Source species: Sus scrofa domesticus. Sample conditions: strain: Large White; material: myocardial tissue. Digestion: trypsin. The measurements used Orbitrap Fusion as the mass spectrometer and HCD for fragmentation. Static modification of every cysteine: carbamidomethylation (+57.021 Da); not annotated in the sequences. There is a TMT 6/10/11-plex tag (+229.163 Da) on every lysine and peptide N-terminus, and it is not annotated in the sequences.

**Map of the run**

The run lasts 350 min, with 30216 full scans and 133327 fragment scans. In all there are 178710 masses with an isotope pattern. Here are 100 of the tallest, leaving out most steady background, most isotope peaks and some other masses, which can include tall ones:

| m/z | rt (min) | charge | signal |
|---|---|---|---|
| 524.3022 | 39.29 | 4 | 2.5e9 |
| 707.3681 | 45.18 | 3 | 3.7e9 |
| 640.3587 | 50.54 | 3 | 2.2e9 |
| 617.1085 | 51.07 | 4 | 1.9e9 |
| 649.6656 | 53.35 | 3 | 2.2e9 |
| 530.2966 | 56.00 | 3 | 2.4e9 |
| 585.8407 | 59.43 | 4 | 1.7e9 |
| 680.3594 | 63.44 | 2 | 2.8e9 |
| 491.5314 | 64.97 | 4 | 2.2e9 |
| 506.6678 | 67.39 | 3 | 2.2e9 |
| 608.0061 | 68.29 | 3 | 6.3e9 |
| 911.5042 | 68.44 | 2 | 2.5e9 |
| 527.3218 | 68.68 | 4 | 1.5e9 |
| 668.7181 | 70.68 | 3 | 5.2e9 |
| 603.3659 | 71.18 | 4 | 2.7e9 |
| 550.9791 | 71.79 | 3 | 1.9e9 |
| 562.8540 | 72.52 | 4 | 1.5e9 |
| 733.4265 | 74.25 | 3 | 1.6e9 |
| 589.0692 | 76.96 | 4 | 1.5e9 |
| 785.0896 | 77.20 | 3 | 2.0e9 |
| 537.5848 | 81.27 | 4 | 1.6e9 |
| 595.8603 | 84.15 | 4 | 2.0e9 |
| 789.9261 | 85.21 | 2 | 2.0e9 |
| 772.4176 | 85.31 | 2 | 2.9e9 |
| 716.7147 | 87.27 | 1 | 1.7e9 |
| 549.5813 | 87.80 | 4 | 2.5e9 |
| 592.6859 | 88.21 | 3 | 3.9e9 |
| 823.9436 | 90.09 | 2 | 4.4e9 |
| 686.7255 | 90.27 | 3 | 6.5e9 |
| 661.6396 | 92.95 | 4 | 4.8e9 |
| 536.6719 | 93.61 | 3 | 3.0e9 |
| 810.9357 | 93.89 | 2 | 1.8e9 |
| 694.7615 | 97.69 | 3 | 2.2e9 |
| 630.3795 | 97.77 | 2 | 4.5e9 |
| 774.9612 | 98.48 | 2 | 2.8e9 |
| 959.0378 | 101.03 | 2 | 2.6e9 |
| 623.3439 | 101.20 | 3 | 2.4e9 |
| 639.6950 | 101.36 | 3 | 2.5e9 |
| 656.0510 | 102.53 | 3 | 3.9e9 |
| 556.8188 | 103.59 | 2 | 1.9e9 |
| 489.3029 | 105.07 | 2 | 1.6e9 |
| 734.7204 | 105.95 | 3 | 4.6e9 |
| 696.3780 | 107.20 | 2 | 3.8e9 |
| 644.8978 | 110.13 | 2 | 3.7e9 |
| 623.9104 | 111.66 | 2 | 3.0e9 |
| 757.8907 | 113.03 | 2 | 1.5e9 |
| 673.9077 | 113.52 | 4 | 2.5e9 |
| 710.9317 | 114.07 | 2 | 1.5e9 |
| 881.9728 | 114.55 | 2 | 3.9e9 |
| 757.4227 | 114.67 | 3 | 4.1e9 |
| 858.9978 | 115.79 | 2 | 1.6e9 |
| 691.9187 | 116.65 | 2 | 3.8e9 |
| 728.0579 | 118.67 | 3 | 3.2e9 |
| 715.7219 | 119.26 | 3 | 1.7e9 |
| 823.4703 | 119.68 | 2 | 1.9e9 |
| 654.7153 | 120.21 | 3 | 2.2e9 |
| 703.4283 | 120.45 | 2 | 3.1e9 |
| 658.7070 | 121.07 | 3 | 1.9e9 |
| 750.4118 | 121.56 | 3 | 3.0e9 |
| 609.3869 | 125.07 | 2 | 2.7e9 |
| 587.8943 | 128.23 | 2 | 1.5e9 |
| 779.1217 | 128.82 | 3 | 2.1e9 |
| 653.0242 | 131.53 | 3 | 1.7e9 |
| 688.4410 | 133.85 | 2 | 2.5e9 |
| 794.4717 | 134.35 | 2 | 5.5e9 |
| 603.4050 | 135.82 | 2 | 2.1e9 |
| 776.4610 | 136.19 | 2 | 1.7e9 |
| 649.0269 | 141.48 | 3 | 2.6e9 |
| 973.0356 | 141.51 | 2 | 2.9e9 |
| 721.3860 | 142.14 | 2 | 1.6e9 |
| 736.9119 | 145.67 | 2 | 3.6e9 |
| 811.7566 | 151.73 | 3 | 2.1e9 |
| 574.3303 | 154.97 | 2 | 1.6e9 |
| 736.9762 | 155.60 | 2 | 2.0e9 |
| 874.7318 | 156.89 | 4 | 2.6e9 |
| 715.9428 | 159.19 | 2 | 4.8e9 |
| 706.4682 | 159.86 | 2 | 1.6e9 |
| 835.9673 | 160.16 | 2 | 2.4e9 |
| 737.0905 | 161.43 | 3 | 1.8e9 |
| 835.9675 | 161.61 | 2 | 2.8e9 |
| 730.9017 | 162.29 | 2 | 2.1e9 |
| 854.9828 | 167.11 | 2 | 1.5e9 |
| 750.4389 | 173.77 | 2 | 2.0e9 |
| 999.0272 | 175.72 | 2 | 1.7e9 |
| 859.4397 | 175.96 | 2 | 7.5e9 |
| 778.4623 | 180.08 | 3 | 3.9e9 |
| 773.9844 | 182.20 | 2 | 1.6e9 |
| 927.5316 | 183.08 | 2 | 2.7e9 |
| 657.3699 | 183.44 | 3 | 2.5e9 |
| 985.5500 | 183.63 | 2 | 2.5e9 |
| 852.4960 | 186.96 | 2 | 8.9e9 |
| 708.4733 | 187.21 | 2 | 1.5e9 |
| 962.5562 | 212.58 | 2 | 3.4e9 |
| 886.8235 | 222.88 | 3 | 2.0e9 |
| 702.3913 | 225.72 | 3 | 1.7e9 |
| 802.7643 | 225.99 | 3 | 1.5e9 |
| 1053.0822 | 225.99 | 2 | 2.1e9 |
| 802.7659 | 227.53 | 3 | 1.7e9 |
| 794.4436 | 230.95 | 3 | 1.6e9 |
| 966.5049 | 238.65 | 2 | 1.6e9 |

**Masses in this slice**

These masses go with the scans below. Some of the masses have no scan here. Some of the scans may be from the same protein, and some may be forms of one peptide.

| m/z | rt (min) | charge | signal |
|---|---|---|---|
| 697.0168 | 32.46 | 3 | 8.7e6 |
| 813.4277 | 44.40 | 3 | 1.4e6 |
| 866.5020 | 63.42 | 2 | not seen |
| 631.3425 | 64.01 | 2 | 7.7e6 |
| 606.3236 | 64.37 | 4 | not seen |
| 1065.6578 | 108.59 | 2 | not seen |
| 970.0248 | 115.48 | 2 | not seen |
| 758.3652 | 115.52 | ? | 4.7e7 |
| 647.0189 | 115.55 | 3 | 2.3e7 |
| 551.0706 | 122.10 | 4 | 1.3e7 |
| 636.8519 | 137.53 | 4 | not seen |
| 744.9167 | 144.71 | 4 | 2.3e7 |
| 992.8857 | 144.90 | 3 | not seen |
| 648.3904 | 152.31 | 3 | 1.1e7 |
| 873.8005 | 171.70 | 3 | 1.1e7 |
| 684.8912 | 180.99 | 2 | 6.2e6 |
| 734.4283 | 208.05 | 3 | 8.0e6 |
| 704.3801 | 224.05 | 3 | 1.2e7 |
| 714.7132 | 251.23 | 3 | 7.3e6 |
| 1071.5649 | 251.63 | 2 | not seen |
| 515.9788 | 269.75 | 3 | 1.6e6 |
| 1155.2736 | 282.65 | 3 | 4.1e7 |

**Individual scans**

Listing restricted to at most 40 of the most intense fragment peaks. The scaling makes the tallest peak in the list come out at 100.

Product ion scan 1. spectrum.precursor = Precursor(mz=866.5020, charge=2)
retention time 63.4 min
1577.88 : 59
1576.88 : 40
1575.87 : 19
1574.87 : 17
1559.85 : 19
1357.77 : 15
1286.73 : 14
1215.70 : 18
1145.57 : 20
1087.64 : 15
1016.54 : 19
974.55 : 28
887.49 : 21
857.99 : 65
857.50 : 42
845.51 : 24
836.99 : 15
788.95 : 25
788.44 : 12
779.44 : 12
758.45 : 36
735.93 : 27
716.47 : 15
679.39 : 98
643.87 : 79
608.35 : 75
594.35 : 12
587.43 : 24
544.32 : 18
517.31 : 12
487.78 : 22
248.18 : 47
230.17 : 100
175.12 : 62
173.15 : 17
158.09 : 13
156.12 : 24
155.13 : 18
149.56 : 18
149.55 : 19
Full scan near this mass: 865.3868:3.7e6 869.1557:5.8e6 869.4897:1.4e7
Possible identities: {"KEEELQAALSR": "99%"}
From: Myosin-11 (A0A480J705)
Explained peaks:
- 158.09: y1-NH3+
- 175.12: y1+
- 230.17: cleaved tag
- 517.31: y5+
- 544.32: b5++
- 587.43: b1+
- 608.35: b6++
- 643.87: b7++
- 679.39: b8++
- 716.47: b2+
- 735.93: b9++
- 758.45: y7+
- 845.51: b3+
- 857.50: precursor-H2O++
- 857.99: precursor-NH3++
- 887.49: y8+
- 974.55: b4+
- 1016.54: y9+
- 1087.64: b5+
- 1145.57: y10+
- 1215.70: b6+
- 1286.73: b7+
- 1357.77: b8+

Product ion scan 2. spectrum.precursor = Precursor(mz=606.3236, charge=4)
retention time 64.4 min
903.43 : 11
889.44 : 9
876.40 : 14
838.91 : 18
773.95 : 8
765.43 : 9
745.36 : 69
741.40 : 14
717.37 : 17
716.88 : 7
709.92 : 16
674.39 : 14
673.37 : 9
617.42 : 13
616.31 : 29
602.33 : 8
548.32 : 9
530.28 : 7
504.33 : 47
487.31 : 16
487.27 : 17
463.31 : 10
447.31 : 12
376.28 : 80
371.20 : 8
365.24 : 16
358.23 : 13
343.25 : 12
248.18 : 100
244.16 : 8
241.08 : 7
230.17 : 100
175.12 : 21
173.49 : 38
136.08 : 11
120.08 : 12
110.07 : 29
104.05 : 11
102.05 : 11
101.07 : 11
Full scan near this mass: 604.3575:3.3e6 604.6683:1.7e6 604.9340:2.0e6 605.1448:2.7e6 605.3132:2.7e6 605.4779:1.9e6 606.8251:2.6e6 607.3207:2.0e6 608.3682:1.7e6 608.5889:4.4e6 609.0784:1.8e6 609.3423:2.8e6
Possible identities: {"QEEEMQAKEDELQK": "99%"}
From: Myosin-11 (A0A480J705)
Explained peaks:
- 101.07: immonium Q
- 102.05: immonium E
- 104.05: immonium M
- 230.17: cleaved tag
- 244.16: y2-NH3++
- 358.23: b1+
- 376.28: y1+
- 487.27: b2+
- 487.31: y2-NH3+
- 504.33: y2+
- 602.33: internal KED
- 616.31: b3+
- 617.42: y3+
- 673.37: internal AKED
- 674.39: y7++
- 709.92: y8++
- 716.88: b8++
- 717.37: a4+
- 745.36: b4+
- 765.43: y9-NH3++
- 773.95: y9++
- 838.91: b10++
- 876.40: b5+
- 903.43: b11++

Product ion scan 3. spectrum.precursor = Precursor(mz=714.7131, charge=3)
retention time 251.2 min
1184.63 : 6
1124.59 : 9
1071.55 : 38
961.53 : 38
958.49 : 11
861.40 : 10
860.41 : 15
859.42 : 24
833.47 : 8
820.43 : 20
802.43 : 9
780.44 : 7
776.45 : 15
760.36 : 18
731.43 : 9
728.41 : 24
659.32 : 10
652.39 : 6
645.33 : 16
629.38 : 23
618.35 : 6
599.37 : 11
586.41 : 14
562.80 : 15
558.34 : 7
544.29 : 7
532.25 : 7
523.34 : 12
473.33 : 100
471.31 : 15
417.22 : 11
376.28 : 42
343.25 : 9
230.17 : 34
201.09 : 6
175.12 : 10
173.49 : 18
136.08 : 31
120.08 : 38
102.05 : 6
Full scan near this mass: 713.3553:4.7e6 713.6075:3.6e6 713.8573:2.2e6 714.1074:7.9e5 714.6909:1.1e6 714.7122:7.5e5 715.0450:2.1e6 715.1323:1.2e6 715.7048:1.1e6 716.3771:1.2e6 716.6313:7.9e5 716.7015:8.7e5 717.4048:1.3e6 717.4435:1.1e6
Possible identities: {"LQQELDDLVVDLDNQR": "99%"}
From: Myosin-11 (A0A480J705)
Explained peaks:
- 102.05: immonium E
- 175.12: y1+
- 230.17: cleaved tag
- 343.25: b1+
- 417.22: y3+
- 471.31: b2+
- 532.25: y4+
- 599.37: b3+
- 645.33: y5+
- 728.41: b4+
- 760.36: y6+
- 859.42: y7+
- 958.49: y8+
- 1071.55: b7+
- 1184.63: b8+

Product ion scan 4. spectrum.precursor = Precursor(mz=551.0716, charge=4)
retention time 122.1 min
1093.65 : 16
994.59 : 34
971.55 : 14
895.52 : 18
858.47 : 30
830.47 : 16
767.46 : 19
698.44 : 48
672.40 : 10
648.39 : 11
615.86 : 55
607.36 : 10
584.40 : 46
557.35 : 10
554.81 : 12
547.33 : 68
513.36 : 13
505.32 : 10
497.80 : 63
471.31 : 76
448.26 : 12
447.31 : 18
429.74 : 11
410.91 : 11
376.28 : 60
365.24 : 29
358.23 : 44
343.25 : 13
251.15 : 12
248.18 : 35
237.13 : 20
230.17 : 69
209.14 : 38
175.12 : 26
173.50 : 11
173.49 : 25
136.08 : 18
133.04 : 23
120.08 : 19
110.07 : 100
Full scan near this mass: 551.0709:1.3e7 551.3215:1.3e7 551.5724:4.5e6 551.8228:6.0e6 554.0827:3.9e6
Possible identities: {"QLLQANPILESFGNAK": "90%"}
From: a variant or close relative of Myosin-11 (A0A480J705)
Explained peaks:
- 120.08: immonium F
- 230.17: cleaved tag
- 358.23: b1+
- 376.28: y1+
- 447.31: y2+
- 471.31: b2+
- 584.40: b3+
- 994.59: b7+

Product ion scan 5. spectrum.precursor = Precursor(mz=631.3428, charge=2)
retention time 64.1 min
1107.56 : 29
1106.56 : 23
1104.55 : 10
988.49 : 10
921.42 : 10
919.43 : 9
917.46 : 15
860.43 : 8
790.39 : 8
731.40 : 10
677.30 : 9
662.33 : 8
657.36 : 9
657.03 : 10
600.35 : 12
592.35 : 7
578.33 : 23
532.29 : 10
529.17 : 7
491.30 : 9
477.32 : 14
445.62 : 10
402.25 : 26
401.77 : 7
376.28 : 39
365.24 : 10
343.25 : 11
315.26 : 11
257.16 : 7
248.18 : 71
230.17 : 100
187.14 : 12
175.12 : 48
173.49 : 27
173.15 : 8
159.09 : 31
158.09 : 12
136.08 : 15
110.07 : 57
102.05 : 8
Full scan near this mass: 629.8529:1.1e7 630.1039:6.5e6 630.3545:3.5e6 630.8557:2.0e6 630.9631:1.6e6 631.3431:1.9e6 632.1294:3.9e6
Possible identities: {"LQEMEGAVR": "99%"}
From: Myosin-11 (A0A480J705)
Explained peaks:
- 102.05: immonium E
- 158.09: y1-NH3+
- 175.12: y1+
- 230.17: cleaved tag
- 257.16: y2-NH3+
- 315.26: a1+
- 343.25: b1+
- 402.25: y4+
- 600.35: b3+
- 662.33: y6+
- 731.40: b4+
- 860.43: b5+
- 917.46: b6+
- 919.43: y8+
- 988.49: b7+

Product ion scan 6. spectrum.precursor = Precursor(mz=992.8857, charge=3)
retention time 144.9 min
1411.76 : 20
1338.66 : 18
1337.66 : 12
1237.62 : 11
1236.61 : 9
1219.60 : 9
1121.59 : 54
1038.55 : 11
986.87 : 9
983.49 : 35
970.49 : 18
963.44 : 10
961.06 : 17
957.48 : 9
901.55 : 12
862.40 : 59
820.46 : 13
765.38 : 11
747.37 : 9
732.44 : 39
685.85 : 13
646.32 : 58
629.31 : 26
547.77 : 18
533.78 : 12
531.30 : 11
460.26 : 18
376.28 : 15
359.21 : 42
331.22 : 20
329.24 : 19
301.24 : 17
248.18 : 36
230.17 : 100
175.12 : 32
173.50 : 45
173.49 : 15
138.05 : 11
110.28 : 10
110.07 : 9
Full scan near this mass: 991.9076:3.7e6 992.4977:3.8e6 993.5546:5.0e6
Possible identities: {"KQADLEKEELAEELASSVSGR": "60%"}
From: Myosin-11 (A0A480J705), if the peptide is right
Explained peaks:
- 175.12: y1+
- 230.17: cleaved tag
- 646.32: y7-NH3+
- 901.55: b4+
- 986.87: precursor-H2O+++
- 1038.55: y17++
Another precursor seems to contribute: ETADTDTAEQVIASFR, charge 2, m/z 992.00; its peaks: b2+ 460.26, b3+ 531.30, b5+ 747.37, y7+ 820.46, b6+ 862.40, b7+ 963.44, y10+ 1121.59, y12+ 1337.66

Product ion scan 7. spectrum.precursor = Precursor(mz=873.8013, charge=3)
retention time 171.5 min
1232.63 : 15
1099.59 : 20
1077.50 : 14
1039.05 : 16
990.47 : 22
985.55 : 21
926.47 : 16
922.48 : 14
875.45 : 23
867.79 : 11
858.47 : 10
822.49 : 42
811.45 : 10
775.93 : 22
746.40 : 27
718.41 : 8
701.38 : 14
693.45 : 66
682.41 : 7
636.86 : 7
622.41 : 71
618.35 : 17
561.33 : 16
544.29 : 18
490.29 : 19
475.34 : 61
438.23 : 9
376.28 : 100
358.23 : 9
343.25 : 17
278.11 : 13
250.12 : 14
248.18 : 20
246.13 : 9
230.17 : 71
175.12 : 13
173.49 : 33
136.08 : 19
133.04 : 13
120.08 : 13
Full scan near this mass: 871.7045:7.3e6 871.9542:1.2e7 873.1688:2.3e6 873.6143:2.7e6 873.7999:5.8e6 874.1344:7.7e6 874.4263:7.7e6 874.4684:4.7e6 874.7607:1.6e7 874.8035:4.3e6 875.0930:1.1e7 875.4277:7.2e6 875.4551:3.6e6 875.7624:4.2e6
Possible identities: {"QADLEKEELAEELASSVSGR": "90%"}
From: Myosin-11 (A0A480J705)
Explained peaks:
- 175.12: y1+
- 230.17: cleaved tag
- 358.23: b1+
- 544.29: b3+
- 636.86: b7++
- 701.38: b8++
- 867.79: precursor-H2O+++
- 922.48: b12++

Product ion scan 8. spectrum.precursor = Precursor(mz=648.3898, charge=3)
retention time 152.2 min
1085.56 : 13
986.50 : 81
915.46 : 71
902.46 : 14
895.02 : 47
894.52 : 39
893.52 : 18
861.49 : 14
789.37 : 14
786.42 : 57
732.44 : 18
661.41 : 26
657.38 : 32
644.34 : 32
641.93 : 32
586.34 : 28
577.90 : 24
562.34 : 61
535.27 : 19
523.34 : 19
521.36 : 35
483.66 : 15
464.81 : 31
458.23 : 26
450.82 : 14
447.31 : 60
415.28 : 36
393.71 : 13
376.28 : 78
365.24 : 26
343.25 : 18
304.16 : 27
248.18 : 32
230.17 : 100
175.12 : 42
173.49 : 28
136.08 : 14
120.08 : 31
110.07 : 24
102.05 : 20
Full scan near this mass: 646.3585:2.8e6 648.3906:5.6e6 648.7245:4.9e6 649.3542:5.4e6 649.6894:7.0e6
Possible identities: {"LKEVLLQVEEER": "99%"}
From: Myosin-11 (A0A480J705)
Explained peaks:
- 102.05: immonium E
- 175.12: y1+
- 230.17: cleaved tag
- 304.16: y2+
- 343.25: b1+
- 415.28: b3++
- 464.81: b4++
- 521.36: b5++
- 577.90: b6++
- 641.93: b7++
- 789.37: y6+
- 902.46: y7+

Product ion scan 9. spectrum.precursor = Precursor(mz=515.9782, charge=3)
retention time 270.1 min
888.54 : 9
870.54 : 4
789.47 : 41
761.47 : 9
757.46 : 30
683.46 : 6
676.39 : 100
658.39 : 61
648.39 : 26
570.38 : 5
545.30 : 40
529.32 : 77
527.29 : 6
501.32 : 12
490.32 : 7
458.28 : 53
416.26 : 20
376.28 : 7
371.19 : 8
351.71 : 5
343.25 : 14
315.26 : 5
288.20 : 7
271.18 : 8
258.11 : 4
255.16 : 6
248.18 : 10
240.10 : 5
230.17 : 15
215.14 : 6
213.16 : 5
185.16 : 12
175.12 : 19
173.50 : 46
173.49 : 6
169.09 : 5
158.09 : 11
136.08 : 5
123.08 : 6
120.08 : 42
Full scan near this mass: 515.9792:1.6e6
Possible identities: {"LDAFLVLEQLR": "99%"}
From: Myosin-11 (A0A480J705)
Explained peaks:
- 120.08: immonium F
- 158.09: y1-NH3+
- 175.12: y1+
- 185.16: internal LV-CO
- 213.16: internal LV
- 230.17: cleaved tag
- 240.10: internal EQ-H2O
- 258.11: internal EQ
- 271.18: y2-NH3+
- 288.20: y2+
- 315.26: a1+
- 343.25: b1+
- 371.19: internal LEQ
- 416.26: y3+
- 458.28: b2+
- 501.32: a3+
- 527.29: y4-H2O+
- 529.32: b3+
- 545.30: y4+
- 648.39: a4+
- 658.39: y5+
- 676.39: b4+
- 757.46: y6+
- 761.47: a5+
- 789.47: b5+
- 870.54: y7+
- 888.54: b6+

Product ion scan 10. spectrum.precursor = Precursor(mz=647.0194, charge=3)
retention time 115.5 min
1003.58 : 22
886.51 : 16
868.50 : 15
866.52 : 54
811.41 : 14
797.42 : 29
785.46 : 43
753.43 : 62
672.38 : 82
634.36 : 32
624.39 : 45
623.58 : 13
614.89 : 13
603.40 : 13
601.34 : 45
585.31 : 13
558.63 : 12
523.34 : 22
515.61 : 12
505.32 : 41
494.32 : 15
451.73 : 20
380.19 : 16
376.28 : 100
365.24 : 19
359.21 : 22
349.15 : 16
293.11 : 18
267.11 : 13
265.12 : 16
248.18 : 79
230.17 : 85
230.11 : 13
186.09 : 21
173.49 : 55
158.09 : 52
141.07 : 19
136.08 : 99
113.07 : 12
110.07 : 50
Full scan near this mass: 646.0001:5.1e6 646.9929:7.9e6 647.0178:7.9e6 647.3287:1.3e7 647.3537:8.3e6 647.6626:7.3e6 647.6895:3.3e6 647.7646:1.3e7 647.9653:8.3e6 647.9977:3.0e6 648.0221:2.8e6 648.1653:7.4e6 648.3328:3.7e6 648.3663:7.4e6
Possible identities: {"EIEALTQQYEEK": "99%"}
From: Myosin-11 (A0A480J705)
Explained peaks:
- 136.08: immonium Y
- 230.17: cleaved tag
- 359.21: b1+
- 376.28: y1+
- 505.32: y2+
- 601.34: b3+
- 634.36: y3+
- 672.38: b4+
- 785.46: b5+
- 797.42: y4+
- 868.50: b6-H2O+
- 886.51: b6+

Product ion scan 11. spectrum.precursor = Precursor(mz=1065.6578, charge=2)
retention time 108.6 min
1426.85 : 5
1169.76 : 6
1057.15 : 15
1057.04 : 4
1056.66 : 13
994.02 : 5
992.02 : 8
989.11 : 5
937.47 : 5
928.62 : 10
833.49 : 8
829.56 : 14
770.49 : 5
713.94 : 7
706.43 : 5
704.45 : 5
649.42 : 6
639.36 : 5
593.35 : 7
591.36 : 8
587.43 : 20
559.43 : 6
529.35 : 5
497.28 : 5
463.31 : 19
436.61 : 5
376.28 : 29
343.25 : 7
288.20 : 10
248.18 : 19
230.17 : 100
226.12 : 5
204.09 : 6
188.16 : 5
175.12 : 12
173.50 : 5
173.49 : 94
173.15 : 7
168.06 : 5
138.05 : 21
Possible identities: {"KLEVQLQELQSK": "99%"}
From: Myosin-11 (A0A480J705)
Explained peaks:
- 230.17: cleaved tag
- 376.28: y1+
- 463.31: y2+
- 559.43: a1+
- 587.43: b1+
- 591.36: y3+
- 649.42: b7++
- 704.45: y4+
- 713.94: b8++
- 770.49: b9++
- 829.56: b3+
- 833.49: y5+
- 928.62: b4+
- 1057.15: precursor-NH3++
- 1169.76: b6+
- 1426.85: b8+

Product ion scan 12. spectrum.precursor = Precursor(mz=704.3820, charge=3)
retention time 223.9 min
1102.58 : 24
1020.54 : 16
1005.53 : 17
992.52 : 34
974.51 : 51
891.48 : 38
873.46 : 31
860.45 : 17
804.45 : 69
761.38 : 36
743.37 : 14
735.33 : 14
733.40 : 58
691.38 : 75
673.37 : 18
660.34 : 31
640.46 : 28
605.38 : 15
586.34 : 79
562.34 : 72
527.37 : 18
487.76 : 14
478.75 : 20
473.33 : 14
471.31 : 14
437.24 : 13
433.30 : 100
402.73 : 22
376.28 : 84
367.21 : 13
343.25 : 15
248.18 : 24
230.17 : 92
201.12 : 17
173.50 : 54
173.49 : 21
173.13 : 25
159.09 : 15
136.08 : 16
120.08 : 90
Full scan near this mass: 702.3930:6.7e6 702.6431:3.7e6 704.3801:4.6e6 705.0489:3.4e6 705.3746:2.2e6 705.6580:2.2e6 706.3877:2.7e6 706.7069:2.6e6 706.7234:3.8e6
Possible identities: {"LQDFASTVESLEEGK": "99%"}
From: Myosin-11 (A0A480J705)
Explained peaks:
- 120.08: immonium F
- 173.13: internal TV-CO
- 201.12: internal TV
- 230.17: cleaved tag
- 343.25: b1+
- 376.28: y1+
- 433.30: y2+
- 471.31: b2+
- 562.34: y3+
- 586.34: b3+
- 673.37: y4-H2O+
- 691.38: y4+
- 733.40: b4+
- 804.45: b5+
- 873.46: b6-H2O+
- 974.51: b7-H2O+
- 992.52: b7+
- 1020.54: y7+
- 1102.58: y8-NH3+

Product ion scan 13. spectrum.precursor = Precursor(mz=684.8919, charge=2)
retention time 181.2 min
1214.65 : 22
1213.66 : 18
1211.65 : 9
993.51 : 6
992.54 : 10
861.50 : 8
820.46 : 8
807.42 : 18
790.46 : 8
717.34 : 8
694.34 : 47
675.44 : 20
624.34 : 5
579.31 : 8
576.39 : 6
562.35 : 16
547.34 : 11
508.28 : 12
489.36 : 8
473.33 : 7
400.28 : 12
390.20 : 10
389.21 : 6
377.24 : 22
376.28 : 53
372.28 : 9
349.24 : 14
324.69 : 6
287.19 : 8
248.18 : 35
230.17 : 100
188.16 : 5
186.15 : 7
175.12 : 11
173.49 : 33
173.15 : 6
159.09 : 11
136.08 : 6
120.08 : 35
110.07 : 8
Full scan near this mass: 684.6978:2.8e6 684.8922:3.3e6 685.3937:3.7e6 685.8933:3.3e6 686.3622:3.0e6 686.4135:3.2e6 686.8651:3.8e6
Possible identities: {"FMADLWK": "99%"}
From: Myosin-11 (A0A480J705)
Explained peaks:
- 120.08: immonium F
- 159.09: immonium W
- 230.17: cleaved tag
- 349.24: a1+
- 376.28: y1+
- 377.24: b1+
- 508.28: b2+
- 562.35: y2+
- 579.31: b3+
- 675.44: y3+
- 694.34: b4+
- 790.46: y4+
- 807.42: b5+
- 861.50: y5+
- 992.54: y6+
- 993.51: b6+

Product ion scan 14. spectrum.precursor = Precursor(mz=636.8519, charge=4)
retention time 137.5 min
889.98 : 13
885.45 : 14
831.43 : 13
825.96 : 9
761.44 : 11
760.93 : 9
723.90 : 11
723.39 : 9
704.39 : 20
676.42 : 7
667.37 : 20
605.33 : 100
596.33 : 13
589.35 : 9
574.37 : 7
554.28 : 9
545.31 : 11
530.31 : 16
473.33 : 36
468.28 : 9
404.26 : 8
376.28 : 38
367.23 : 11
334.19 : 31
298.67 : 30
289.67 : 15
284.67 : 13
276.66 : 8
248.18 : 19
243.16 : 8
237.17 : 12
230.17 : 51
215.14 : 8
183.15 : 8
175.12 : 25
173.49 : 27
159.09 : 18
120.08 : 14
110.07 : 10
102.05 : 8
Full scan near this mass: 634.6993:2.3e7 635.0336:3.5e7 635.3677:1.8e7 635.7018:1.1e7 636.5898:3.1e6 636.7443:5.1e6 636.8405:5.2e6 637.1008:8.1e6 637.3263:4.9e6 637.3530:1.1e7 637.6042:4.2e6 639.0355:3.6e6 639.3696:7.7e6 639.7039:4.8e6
Possible identities: {"HTQAVEELTEQLEQFKR": "99%"}
From: Myosin-11 (A0A480J705)
Explained peaks:
- 102.05: immonium E
- 110.07: immonium H
- 120.08: immonium F
- 175.12: y1+
- 230.17: cleaved tag
- 289.67: b3-H2O++
- 298.67: b3++
- 334.19: b4++
- 367.23: b1+
- 404.26: y4++
- 468.28: b2+
- 589.35: y7++
- 596.33: b3+
- 667.37: b4+
- 704.39: y9++
- 760.93: y10++
- 761.44: y10++ isotope
- 889.98: y12++

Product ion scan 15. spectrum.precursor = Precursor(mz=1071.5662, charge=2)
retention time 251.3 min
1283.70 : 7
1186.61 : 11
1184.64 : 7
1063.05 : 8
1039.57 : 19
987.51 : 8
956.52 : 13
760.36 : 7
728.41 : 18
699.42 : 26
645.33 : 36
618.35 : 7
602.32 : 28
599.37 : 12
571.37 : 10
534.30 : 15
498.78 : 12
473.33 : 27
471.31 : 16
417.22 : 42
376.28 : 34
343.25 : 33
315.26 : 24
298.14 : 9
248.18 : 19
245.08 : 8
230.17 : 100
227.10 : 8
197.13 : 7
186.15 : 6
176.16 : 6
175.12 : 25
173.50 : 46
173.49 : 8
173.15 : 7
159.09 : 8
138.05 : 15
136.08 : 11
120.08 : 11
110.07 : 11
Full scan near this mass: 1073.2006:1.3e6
Same neutral mass as scan 3, in a different charge state and at about the same time. The peaks in common include that scan's b2+, b3+, b4+, b8+, y1+, y3+, y5+ and y6+.
Possible identities: {"LQQELDDLVVDLDNQR": "99%"}
From: Myosin-11 (A0A480J705)
Explained peaks:
- 175.12: y1+
- 230.17: cleaved tag
- 315.26: a1+
- 343.25: b1+
- 417.22: y3+
- 471.31: b2+
- 599.37: b3+
- 645.33: y5+
- 728.41: b4+
- 760.36: y6+
- 956.52: b6+
- 1063.05: precursor-NH3++
- 1184.64: b8+
- 1186.61: y10+
- 1283.70: b9+

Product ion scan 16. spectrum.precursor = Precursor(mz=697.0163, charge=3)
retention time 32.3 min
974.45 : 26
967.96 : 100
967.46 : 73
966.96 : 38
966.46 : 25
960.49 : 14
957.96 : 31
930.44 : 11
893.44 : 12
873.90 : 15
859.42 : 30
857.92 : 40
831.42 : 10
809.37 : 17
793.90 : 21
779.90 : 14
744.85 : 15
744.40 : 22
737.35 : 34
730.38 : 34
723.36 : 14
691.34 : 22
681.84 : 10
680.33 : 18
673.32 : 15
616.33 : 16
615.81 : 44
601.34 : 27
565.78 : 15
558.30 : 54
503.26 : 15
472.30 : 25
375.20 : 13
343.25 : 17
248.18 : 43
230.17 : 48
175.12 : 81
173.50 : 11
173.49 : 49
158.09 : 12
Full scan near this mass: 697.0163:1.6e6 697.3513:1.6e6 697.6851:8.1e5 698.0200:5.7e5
Possible identities: {"LEEEEDRSQQLQAER": "99%"}
From: Myosin-11 (A0A480J705)
Explained peaks:
- 158.09: y1-NH3+
- 175.12: y1+
- 230.17: cleaved tag
- 343.25: b1+
- 375.20: y3+
- 472.30: b2+
- 503.26: y4+
- 558.30: y9++
- 565.78: b7++
- 601.34: b3+
- 615.81: y10++
- 673.32: b9++
- 680.33: y11++
- 691.34: precursor-NH3+++
- 730.38: b4+
- 737.35: b10++
- 744.40: y6+
- 744.85: y12++
- 793.90: b11++
- 809.37: y13++
- 831.42: a5+
- 857.92: b12++
- 859.42: b5+
- 873.90: y14++
- 893.44: b13++
- 957.96: b14++
- 974.45: b6+

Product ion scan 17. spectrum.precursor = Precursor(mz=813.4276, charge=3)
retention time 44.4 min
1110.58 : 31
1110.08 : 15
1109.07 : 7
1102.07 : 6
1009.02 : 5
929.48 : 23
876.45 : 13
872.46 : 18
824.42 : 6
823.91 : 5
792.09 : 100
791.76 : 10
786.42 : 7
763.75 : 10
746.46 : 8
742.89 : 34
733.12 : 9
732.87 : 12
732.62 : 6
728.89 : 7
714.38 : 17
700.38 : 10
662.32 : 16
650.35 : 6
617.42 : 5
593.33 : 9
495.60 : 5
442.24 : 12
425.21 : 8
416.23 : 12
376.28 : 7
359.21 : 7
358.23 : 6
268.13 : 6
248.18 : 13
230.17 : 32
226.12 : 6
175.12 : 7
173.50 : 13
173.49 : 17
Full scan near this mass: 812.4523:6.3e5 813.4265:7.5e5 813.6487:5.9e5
Relative to scan 2, this peptide measures about 16.00 Da heavier. Shared peaks include scan 2's b1+, y1+ and y3+.
Possible identities: {"QEEEM(ox)QAKEDELQK": "90%"}
From: Myosin-11 (A0A480J705)
Explained peaks:
- 230.17: cleaved tag
- 358.23: b1+
- 376.28: y1+
- 617.42: y3+
- 746.46: y4+
- 792.09: precursor-CH4SO+++

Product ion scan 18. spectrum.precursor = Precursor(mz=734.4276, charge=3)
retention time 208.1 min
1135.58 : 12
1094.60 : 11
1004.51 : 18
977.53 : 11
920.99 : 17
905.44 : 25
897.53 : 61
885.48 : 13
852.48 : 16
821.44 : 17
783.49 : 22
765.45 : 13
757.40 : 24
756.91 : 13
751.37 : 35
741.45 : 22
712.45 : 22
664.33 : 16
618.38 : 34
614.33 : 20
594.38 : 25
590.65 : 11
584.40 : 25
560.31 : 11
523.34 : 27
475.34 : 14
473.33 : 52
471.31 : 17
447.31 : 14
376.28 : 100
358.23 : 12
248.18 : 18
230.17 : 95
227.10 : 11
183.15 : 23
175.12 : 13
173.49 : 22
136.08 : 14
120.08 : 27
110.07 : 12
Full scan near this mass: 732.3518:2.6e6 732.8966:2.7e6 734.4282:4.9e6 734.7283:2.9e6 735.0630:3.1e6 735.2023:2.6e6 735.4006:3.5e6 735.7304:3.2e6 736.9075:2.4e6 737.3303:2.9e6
The same neutral mass as scan 4, in a different charge state, but 86 min later. Recurring here: scan 4's b1+, b2+, b3+, y1+ and y2+.
Possible identities: {"QLLQANPILESFGNAK": "99%"}
From: a variant or close relative of Myosin-11 (A0A480J705)
Explained peaks:
- 120.08: immonium F
- 230.17: cleaved tag
- 358.23: b1+
- 376.28: y1+
- 447.31: y2+
- 471.31: b2+
- 584.40: b3+
- 618.38: y4+
- 712.45: b4+
- 765.45: y5+
- 783.49: b5+
- 852.48: y6+
- 897.53: b6+
- 1094.60: y8+

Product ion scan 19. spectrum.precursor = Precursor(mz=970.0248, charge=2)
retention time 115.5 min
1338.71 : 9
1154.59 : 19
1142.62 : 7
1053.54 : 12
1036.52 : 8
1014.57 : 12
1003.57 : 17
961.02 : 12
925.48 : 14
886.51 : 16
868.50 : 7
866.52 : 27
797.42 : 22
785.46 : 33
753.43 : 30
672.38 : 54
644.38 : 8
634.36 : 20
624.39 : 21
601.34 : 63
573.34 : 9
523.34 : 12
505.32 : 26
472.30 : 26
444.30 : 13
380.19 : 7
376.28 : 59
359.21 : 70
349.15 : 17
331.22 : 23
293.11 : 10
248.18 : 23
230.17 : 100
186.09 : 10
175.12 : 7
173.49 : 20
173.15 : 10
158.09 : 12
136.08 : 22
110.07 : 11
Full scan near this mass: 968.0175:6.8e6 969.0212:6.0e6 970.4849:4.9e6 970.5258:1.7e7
Same neutral mass as scan 10, in a different charge state and at about the same time. The peaks in common include scan 10's b3+, b4+, b5+, b6+, y1+, y2+, y3+ and y4+.
Possible identities: {"EIEALTQQYEEK": "99%"}
From: Myosin-11 (A0A480J705)
Explained peaks:
- 136.08: immonium Y
- 230.17: cleaved tag
- 293.11: internal YE
- 331.22: a1+
- 359.21: b1+
- 376.28: y1+
- 444.30: a2+
- 472.30: b2+
- 505.32: y2+
- 573.34: a3+
- 601.34: b3+
- 634.36: y3+
- 644.38: a4+
- 672.38: b4+
- 785.46: b5+
- 797.42: y4+
- 868.50: b6-H2O+
- 886.51: b6+
- 925.48: y5+
- 961.02: precursor-H2O++
- 1014.57: b7+
- 1036.52: y6-NH3+
- 1053.54: y6+
- 1142.62: b8+
- 1154.59: y7+
- 1338.71: y9+

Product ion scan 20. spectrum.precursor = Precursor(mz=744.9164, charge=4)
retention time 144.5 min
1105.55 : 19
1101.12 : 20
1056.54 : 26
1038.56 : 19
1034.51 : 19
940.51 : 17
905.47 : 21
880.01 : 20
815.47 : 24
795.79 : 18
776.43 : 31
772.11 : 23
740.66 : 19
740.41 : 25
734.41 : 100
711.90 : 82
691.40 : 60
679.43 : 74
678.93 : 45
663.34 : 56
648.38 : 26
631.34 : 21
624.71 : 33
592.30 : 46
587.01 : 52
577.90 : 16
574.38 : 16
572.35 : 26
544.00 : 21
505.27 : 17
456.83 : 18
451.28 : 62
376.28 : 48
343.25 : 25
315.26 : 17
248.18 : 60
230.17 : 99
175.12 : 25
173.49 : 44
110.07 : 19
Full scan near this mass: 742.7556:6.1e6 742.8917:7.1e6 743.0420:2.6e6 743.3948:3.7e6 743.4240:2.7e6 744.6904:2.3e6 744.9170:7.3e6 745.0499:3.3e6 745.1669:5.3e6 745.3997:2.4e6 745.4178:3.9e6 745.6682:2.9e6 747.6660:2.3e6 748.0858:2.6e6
Against scan 7, this peptide measures about 357.25 Da heavier. The peaks in common include that scan's y1+. Shifted by that mass, divided by the ion's charge: that scan's b8++ to 880.01 (b9++ here), b12++ to 1101.12 (b13++ here).
Possible identities: {"KQADLEKEELAEELASSVSGR": "99%"}
From: Myosin-11 (A0A480J705)
Explained peaks:
- 175.12: y1+
- 230.17: cleaved tag
- 451.28: b4++
- 505.27: y5+
- 544.00: b8+++
- 587.01: b9+++
- 592.30: y6+
- 624.71: b10+++
- 648.38: b11+++
- 663.34: y7+
- 691.40: b12+++
- 734.41: b13+++
- 740.41: precursor-H2O++++
- 740.66: precursor-NH3++++
- 772.11: b14+++
- 776.43: y8+
- 795.79: b15+++
- 880.01: b9++
- 905.47: y9+
- 1034.51: y10+
- 1038.56: y17++
- 1101.12: b13++
- 1105.55: y11+

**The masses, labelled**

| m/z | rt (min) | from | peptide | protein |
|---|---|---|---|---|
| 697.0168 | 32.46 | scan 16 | LEEEEDRSQQLQAER | Myosin-11 (A0A480J705) |
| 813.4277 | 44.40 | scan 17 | QEEEM(ox)QAKEDELQK | Myosin-11 (A0A480J705) |
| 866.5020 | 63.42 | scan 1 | KEEELQAALSR | Myosin-11 (A0A480J705) |
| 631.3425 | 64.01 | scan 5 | LQEMEGAVR | Myosin-11 (A0A480J705) |
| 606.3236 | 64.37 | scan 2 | QEEEMQAKEDELQK | Myosin-11 (A0A480J705) |
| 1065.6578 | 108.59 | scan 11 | KLEVQLQELQSK | Myosin-11 (A0A480J705) |
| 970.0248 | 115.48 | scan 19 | EIEALTQQYEEK | Myosin-11 (A0A480J705) |
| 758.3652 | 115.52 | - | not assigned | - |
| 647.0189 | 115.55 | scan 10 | EIEALTQQYEEK | Myosin-11 (A0A480J705) |
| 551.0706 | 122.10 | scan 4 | QLLQANPILESFGNAK | a variant or close relative of Myosin-11 (A0A480J705) |
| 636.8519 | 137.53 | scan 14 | HTQAVEELTEQLEQFKR | Myosin-11 (A0A480J705) |
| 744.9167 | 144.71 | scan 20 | KQADLEKEELAEELASSVSGR | Myosin-11 (A0A480J705) |
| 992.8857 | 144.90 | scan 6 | KQADLEKEELAEELASSVSGR (uncertain) | Myosin-11 (A0A480J705), if the peptide is right |
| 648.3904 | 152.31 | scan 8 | LKEVLLQVEEER | Myosin-11 (A0A480J705) |
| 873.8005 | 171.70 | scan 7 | QADLEKEELAEELASSVSGR | Myosin-11 (A0A480J705) |
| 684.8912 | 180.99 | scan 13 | FMADLWK | Myosin-11 (A0A480J705) |
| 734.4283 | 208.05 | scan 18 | QLLQANPILESFGNAK | a variant or close relative of Myosin-11 (A0A480J705) |
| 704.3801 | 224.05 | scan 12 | LQDFASTVESLEEGK | Myosin-11 (A0A480J705) |
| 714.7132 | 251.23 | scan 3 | LQQELDDLVVDLDNQR | Myosin-11 (A0A480J705) |
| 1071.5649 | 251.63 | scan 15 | LQQELDDLVVDLDNQR | Myosin-11 (A0A480J705) |
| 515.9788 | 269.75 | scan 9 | LDAFLVLEQLR | Myosin-11 (A0A480J705) |
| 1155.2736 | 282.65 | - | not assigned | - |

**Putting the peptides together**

- Scans 1, 2, 3, 4, 5, 7, 8, 9, 10, 11, 12, 13, 14, 15, 16, 17, 18, 19 and 20: 15 peptides of Myosin-11 (A0A480J705) or of its close relatives. Scan 6 may belong here too.